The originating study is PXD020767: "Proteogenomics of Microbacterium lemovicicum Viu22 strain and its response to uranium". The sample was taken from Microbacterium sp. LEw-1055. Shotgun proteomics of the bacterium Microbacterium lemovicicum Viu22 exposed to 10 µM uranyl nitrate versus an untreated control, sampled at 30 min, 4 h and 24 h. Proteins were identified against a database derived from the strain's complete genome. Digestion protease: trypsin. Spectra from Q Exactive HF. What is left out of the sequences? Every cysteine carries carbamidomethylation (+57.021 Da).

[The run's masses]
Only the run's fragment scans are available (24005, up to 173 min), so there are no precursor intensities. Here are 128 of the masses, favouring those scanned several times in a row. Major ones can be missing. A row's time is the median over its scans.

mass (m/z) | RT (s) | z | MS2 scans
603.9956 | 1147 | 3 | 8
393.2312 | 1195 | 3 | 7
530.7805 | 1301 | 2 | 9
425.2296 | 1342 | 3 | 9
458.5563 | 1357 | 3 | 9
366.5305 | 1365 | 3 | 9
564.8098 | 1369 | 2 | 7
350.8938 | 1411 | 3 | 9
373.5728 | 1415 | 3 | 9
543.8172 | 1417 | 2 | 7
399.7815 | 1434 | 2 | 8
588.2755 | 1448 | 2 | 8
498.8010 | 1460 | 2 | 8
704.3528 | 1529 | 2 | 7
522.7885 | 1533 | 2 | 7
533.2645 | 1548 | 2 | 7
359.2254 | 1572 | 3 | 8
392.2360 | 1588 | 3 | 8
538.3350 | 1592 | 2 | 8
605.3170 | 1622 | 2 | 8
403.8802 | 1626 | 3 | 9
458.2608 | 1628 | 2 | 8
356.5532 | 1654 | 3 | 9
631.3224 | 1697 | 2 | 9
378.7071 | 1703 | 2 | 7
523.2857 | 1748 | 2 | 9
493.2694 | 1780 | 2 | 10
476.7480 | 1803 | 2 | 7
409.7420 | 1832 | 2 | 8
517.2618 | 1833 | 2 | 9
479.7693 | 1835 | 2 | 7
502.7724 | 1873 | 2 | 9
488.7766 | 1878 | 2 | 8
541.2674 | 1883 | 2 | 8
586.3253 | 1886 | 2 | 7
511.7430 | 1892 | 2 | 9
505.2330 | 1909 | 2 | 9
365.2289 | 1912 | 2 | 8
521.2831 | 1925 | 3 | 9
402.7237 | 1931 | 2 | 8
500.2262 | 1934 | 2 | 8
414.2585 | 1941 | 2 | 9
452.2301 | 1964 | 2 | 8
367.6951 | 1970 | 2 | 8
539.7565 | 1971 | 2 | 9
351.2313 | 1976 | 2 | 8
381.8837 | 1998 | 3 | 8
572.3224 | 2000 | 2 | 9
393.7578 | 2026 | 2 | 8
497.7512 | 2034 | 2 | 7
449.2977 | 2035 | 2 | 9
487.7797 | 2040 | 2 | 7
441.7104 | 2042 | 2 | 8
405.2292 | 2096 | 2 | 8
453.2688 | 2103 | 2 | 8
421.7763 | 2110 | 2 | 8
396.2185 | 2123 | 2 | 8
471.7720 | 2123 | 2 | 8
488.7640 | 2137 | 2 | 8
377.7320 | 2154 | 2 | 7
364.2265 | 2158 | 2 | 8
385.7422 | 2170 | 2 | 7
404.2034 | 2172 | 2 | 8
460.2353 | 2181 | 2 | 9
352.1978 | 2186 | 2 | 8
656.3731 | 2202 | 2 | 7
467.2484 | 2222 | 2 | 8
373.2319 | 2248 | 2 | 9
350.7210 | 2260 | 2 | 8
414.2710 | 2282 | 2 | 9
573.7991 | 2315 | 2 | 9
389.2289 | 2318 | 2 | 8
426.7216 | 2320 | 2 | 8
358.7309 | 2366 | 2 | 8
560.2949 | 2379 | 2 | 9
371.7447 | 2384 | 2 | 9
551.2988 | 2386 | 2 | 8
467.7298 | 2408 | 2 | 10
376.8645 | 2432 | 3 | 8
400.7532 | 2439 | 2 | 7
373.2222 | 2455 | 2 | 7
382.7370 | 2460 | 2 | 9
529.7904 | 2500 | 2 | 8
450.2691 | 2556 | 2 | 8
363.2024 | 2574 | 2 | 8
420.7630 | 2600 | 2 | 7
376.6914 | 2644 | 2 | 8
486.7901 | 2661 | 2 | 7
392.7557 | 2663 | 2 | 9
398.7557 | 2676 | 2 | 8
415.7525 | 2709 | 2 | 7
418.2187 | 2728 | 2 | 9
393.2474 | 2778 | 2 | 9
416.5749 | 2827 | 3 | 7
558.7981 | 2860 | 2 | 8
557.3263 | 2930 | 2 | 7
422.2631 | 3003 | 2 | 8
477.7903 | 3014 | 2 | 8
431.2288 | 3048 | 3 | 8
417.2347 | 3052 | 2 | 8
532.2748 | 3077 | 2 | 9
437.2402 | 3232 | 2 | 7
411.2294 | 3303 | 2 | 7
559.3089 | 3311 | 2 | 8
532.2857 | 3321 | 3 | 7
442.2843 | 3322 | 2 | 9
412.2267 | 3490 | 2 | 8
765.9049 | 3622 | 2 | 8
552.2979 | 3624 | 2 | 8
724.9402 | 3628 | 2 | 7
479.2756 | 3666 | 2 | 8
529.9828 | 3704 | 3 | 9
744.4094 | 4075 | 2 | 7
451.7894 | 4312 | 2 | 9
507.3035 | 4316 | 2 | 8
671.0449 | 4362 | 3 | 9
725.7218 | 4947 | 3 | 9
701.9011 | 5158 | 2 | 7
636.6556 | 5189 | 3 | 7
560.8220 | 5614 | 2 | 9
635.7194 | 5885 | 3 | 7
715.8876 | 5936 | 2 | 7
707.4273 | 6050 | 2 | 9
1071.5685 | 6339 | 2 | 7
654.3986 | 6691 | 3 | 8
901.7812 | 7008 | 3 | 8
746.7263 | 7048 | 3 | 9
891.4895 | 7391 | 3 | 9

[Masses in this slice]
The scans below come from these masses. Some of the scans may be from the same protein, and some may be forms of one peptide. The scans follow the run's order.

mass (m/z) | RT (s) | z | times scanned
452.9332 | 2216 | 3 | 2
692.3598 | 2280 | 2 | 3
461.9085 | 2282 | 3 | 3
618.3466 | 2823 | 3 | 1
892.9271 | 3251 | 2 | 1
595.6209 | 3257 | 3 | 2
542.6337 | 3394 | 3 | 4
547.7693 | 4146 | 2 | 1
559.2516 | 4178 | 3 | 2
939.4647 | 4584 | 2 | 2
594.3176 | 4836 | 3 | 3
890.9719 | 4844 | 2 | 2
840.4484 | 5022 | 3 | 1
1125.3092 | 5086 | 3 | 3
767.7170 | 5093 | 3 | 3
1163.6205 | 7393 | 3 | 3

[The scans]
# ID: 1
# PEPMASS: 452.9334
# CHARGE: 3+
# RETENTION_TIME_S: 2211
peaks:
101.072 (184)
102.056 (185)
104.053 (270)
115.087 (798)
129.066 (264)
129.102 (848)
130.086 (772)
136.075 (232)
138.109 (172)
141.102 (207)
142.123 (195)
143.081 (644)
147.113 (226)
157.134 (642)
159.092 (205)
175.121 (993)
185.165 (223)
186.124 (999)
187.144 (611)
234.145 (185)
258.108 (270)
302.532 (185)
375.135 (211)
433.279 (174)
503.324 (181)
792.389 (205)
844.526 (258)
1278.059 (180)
Leading candidate: AAAGEIAAVGITGKK (prob. 90%)
What each peak is:
y1 +K: 147.113
y2^2 +K: 138.109
y4 +TG: 433.279
y9: 844.526
b2 +AA: 143.081
y1-H2O: 129.102
y1-NH3: 130.086
a2: 115.087
a3: 186.124
AGE internal: 258.108
E immonium: 102.056

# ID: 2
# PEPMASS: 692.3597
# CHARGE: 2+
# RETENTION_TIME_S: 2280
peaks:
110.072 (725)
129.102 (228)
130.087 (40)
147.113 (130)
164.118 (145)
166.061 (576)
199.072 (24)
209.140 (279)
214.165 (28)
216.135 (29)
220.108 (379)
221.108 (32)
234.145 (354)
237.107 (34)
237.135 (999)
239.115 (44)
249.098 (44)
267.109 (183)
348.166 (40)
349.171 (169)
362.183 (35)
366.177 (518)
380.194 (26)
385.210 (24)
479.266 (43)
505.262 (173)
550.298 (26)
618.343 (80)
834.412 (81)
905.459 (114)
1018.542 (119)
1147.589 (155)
Leading candidate: VHEIASELGVDSK (prob. 99%)
From: Translation initiation factor IF-2 (infB, A0A4Y3QHI4, Microbacterium testaceum)
What each peak is:
y1 +K: 147.113
y2 +S: 234.145
y3 +D: 349.171
y5 +GV: 505.262
y6 +L: 618.343
y9 +ASE: 905.459
y10 +I: 1018.542
y11 +E: 1147.589
b2 +VH: 237.135
b3 +E: 366.177
b4 +I: 479.266
b5 +A: 550.298
y1-H2O: 129.102
y1-NH3: 130.087
y2-H2O: 216.135
b3-H2O: 348.166
a2: 209.140
HE-CO internal: 239.115
HE-H2O internal: 249.098
HE internal: 267.109
HEI-H2O internal: 362.183
HEI internal: 380.194
LGVD internal: 385.210
H immonium: 110.072

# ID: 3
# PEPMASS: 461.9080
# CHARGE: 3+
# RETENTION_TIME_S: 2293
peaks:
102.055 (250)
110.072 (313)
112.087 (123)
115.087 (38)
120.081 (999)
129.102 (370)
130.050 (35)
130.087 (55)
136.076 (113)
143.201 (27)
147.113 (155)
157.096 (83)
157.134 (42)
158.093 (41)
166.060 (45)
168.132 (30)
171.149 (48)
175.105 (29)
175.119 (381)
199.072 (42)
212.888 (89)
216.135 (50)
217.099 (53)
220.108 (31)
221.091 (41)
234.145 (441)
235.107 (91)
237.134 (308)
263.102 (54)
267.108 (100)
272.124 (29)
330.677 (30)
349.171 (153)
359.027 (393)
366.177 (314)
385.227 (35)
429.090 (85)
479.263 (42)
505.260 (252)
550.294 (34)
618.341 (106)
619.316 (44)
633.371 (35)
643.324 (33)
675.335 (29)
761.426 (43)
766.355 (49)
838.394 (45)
The same neutral mass as scan 2, in a different charge state and at about the same time. Shared peaks include that scan's b3, b4, b5, y1, y2, y3, y5 and y6.
Leading candidate: VHEIASELGVDSK (prob. 99%)
From: Translation initiation factor IF-2 (infB, A0A4Y3QHI4, Microbacterium testaceum)
What each peak is:
y1 +K: 147.113
y2 +S: 234.145
y3 +D: 349.171
y5 +GV: 505.260
y6 +L: 618.341
b2 +VH: 237.134
b3 +E: 366.177
b4 +I: 479.263
b5 +A: 550.294
y1-H2O: 129.102
y1-NH3: 130.087
y2-H2O: 216.135
GVD internal: 272.124
E immonium: 102.055
H immonium: 110.072

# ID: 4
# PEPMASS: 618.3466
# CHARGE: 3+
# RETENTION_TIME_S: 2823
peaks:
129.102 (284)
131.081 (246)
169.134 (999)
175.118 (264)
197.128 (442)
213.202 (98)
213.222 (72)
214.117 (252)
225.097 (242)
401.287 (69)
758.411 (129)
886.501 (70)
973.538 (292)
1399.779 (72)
Leading candidate: SAPVVGGVNVSKGNGEIIR (prob. 90%)
From: Translation initiation factor IF-2 (infB, A0A4Y3QHI4, Microbacterium testaceum)
What each peak is:
y1 +R: 175.118
y3 +II: 401.287
y7: 758.411
y8 +K: 886.501
y9 +S: 973.538
a2: 131.081
VGG internal: 214.117

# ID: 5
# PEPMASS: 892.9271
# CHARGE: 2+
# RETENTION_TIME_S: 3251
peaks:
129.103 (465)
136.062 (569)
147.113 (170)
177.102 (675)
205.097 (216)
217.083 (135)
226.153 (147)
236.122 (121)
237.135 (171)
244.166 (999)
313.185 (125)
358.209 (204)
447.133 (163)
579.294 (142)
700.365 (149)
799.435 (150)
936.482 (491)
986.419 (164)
Leading candidate: GFTDDDVVHVEGGVNPK (prob. 90%)
What each peak is:
y1 +K: 147.113
y2 +P: 244.166
y3 +N: 358.209
y7: 700.365
y8 +V: 799.435
y9 +H: 936.482
b2 +GF: 205.097
b9: 986.419
y1-H2O: 129.103
y2-H2O: 226.153
a2: 177.102
TD internal: 217.083
VH internal: 237.135

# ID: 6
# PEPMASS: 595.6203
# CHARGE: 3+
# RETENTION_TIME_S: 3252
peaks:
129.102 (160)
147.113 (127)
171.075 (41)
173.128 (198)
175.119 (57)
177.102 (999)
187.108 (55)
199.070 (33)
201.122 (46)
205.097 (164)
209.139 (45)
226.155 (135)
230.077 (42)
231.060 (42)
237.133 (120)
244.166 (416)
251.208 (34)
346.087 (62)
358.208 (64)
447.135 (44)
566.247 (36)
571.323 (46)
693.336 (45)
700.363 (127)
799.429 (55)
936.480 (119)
The same neutral mass as scan 5, in a different charge state and at about the same time. The peaks in common include scan 5's b2, y1, y2, y3, y7, y8 and y9.
Leading candidate: GFTDDDVVHVEGGVNPK (prob. 99%)
What each peak is:
y1 +K: 147.113
y2 +P: 244.166
y3 +N: 358.208
y6 +GGV: 571.323
y7 +E: 700.363
y8 +V: 799.429
y9 +H: 936.480
b2 +GF: 205.097
y1-H2O: 129.102
y2-H2O: 226.155
a2: 177.102
VH-CO internal: 209.139
DD internal: 231.060
VH internal: 237.133
DDD internal: 346.087
TDDD internal: 447.135

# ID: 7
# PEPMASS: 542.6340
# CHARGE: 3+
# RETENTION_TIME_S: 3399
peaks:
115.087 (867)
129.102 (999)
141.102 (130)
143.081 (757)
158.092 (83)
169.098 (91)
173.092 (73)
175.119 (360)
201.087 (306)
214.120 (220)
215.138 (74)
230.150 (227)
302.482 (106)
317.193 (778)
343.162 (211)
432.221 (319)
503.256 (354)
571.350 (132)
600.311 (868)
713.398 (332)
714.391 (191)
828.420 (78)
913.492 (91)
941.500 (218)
Leading candidate: AAAEITKLDLPADAAR (prob. 99%)
What each peak is:
y1 +R: 175.119
y3 +AA: 317.193
y4 +D: 432.221
y5 +A: 503.256
y6 +P: 600.311
y7 +L: 713.398
y8 +D: 828.420
y9 +L: 941.500
b2 +AA: 143.081
b3 +A: 214.120
b4 +E: 343.162
b9: 913.492
y1-NH3: 158.092
a2: 115.087
PA-CO internal: 141.102
PA internal: 169.098
AE-CO internal: 173.092
AE internal: 201.087
IT internal: 215.138
TK internal: 230.150

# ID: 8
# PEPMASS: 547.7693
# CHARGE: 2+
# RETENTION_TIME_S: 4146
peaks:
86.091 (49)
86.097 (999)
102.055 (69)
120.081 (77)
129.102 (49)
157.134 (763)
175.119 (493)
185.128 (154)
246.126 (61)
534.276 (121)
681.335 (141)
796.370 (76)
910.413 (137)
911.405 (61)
Leading candidate: AINDFMLDR (prob. 99%)
What each peak is:
y1 +R: 175.119
y4 +MLD: 534.276
y5 +F: 681.335
y6 +D: 796.370
y7 +N: 910.413
b2 +AI: 185.128
a2: 157.134
L/I immonium: 86.097
F immonium: 120.081

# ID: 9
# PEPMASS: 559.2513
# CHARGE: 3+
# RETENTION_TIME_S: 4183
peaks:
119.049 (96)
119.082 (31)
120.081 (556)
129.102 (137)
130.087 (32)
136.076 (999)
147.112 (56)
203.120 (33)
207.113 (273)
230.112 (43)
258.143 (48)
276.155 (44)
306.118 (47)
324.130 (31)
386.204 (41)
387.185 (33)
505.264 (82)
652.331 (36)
Leading candidate: AYGEHGFDFFTQEK (prob. 90%)
What each peak is:
y1 +K: 147.112
y2 +E: 276.155
y4 +TQ: 505.264
y5 +F: 652.331
y1-H2O: 129.102
y1-NH3: 130.087
y2-H2O: 258.143
y3-H2O: 386.204
y3-NH3: 387.185
a2: 207.113
TQ internal: 230.112
GEH-H2O internal: 306.118
GEH internal: 324.130
F immonium: 120.081
Y immonium: 136.076

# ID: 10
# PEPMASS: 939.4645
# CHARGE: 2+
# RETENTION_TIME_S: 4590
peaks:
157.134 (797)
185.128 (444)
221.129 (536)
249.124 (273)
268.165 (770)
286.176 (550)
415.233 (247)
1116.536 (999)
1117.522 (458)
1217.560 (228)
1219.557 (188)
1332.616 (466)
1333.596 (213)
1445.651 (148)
Leading candidate: AITFIDTPGHEAFTAMR (prob. 90%)
From: Translation initiation factor IF-2 (infB, A0A4Y3QHI4, Microbacterium testaceum)
What each peak is:
y10: 1116.536
y11 +T: 1217.560
y12 +D: 1332.616
b2 +AI: 185.128
b3 +T: 286.176
b3-H2O: 268.165
b4-H2O: 415.233
a2: 157.134
TF-CO internal: 221.129
TF internal: 249.124

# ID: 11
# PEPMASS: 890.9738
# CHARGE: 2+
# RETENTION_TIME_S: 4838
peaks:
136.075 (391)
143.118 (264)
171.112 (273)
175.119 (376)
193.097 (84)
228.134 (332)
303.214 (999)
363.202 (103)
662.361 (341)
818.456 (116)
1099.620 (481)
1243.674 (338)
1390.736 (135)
Leading candidate: AVGYFGSPLAGVPFDKR (prob. 99%)
What each peak is:
y1 +R: 175.119
y2 +K: 303.214
y5 +PFD: 662.361
y7 +GV: 818.456
y10 +PLA: 1099.620
y12 +GS: 1243.674
y13 +F: 1390.736
b2 +AV: 171.112
b3 +G: 228.134
a2: 143.118
Y immonium: 136.075

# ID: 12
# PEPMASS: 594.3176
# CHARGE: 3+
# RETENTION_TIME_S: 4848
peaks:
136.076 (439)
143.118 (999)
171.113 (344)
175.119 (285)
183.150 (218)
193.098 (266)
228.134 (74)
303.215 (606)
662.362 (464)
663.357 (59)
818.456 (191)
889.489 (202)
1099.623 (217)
The same neutral mass as scan 11, at another charge and at about the same time. Shared peaks include scan 11's b2, b3, y1, y2, y5, y7 and y10.
Leading candidate: AVGYFGSPLAGVPFDKR (prob. 99%)
What each peak is:
y1 +R: 175.119
y2 +K: 303.215
y5 +PFD: 662.362
y7 +GV: 818.456
y8 +A: 889.489
y10 +PL: 1099.623
b2 +AV: 171.113
b3 +G: 228.134
a2: 143.118
Y immonium: 136.076

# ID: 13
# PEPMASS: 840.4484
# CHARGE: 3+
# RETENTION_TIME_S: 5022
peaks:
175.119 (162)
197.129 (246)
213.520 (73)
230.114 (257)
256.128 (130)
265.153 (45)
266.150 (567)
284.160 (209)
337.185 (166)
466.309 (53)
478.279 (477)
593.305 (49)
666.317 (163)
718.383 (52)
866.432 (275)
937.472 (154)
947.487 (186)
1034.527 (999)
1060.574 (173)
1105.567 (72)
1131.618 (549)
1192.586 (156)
Leading candidate: TQIADHPLALAPVSAPASSVDGFVR (prob. 99%)
What each peak is:
y1 +R: 175.119
y4 +GFV: 478.279
y5 +D: 593.305
y8 +SSV: 866.432
y9 +A: 937.472
y10 +P: 1034.527
y11 +A: 1105.567
y12 +S: 1192.586
b2 +TQ: 230.114
b6: 666.317
b9 +PLA: 947.487
b10 +L: 1060.574
b11 +A: 1131.618
PV internal: 197.129
SAP internal: 256.128
PVS-H2O internal: 266.150
PVS internal: 284.160

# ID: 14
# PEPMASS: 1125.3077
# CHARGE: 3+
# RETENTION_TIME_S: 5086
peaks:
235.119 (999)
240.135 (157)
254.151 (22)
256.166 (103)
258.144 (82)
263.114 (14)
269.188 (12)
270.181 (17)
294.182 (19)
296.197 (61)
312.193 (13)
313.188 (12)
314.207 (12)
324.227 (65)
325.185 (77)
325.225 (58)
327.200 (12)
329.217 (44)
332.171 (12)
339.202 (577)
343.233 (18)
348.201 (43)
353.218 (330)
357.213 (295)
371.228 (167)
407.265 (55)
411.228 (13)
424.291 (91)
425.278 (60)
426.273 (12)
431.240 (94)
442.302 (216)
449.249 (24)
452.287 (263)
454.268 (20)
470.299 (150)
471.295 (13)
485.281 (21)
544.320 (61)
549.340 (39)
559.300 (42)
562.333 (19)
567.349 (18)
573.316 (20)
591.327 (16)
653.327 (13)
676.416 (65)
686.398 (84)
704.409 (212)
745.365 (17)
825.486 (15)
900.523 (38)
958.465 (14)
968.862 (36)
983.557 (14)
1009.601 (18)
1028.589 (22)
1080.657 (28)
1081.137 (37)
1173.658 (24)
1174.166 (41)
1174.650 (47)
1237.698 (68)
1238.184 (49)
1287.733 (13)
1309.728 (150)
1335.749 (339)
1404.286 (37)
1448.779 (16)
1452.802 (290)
Leading candidate: VGVTIPHPVQGEAAAGVVLLRPASAGTGVIAGGPVR (prob. 90%)
What each peak is:
y5: 485.281
y9: 825.486
y11 +GT: 983.557
y15: 1309.728
y22^2: 1009.601
y26^2: 1173.658
y27^2 +Q: 1237.698
y29^2 +PV: 1335.749
y30^2 +H: 1404.286
y31^2 +P: 1452.802
b3 +VGV: 256.166
b4 +T: 357.213
b5 +I: 470.299
b6 +P: 567.349
b7 +H: 704.409
b9 +PV: 900.523
b10 +Q: 1028.589
y4-NH3: 411.228
y16-NH3: 1448.779
b4-H2O: 339.202
b5-H2O: 452.287
b6-H2O: 549.340
b7-H2O: 686.398
a4: 329.217
a5: 442.302
a7: 676.416
PH internal: 235.119
GVT-H2O internal: 240.135
GPV internal: 254.151
GVT internal: 258.144
GVI internal: 270.181
TIP-H2O internal: 294.182
VTI-H2O internal: 296.197
TIP internal: 312.193
VTI internal: 314.207
PVQ internal: 325.185
AGVV internal: 327.200
PHP internal: 332.171
IPH internal: 348.201
GVTI internal: 371.228
PHPV internal: 431.240
TIPH internal: 449.249
PHPVQ internal: 559.300
y26^2 13C: 1174.166

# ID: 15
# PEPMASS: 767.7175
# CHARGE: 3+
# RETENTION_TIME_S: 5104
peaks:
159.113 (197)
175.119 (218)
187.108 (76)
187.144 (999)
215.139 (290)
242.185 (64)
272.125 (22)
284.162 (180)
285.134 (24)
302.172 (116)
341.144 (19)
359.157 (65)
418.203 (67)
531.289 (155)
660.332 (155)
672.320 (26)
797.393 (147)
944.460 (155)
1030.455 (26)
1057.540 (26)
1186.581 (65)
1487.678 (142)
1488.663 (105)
Leading candidate: TLSVGDLKGEDEIFHELQDR (prob. 99%)
What each peak is:
y1 +R: 175.119
y3 +QD: 418.203
y4 +L: 531.289
y5 +E: 660.332
y6 +H: 797.393
y7 +F: 944.460
y8 +I: 1057.540
y9 +E: 1186.581
y12 +GED: 1487.678
b2 +TL: 215.139
b3 +S: 302.172
b3-H2O: 284.162
a2: 187.144
SV-CO internal: 159.113
SV internal: 187.108
LK internal: 242.185
VGD internal: 272.125
FH internal: 285.134
SVGD internal: 359.157

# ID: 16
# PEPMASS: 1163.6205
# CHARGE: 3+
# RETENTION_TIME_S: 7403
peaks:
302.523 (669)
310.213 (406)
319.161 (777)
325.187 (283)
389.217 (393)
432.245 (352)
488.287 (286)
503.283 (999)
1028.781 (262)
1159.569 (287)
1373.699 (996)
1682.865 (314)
Leading candidate: LFQVYKGEDATLVEVNPLVLTEEGDIIALDGK (prob. 60%)
What each peak is:
y3 +DGK: 319.161
y4 +L: 432.245
y5 +A: 503.283
y11: 1159.569
y13 +LT: 1373.699
b3 +LFQ: 389.217
b4 +V: 488.287
PLV internal: 310.213
NPL internal: 325.187

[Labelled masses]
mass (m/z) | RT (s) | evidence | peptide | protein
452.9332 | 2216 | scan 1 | AAAGEIAAVGITGKK | -
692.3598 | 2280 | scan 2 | VHEIASELGVDSK | infB
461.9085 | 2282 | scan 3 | VHEIASELGVDSK | infB
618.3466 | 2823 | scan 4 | SAPVVGGVNVSKGNGEIIR | infB
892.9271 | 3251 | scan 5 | GFTDDDVVHVEGGVNPK | -
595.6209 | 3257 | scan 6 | GFTDDDVVHVEGGVNPK | -
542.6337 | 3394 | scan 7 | AAAEITKLDLPADAAR | -
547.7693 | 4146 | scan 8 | AINDFMLDR | -
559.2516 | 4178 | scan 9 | AYGEHGFDFFTQEK | -
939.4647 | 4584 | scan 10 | AITFIDTPGHEAFTAMR | infB
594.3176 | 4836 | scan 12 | AVGYFGSPLAGVPFDKR | -
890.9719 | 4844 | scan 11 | AVGYFGSPLAGVPFDKR | -
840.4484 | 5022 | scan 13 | TQIADHPLALAPVSAPASSVDGFVR | -
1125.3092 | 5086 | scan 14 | VGVTIPHPVQGEAAAGVVLLRPASAGTGVIAGGPVR | -
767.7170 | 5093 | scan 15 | TLSVGDLKGEDEIFHELQDR | -
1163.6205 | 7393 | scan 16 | LFQVYKGEDATLVEVNPLVLTEEGDIIALDGK (uncertain) | -

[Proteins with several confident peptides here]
- Scans 2, 3, 4 and 10: 3 peptides of Translation initiation factor IF-2 (infB, A0A4Y3QHI4, Microbacterium testaceum). These scans cover residues 6-18, 317-335 and 483-499 of its 936 residues.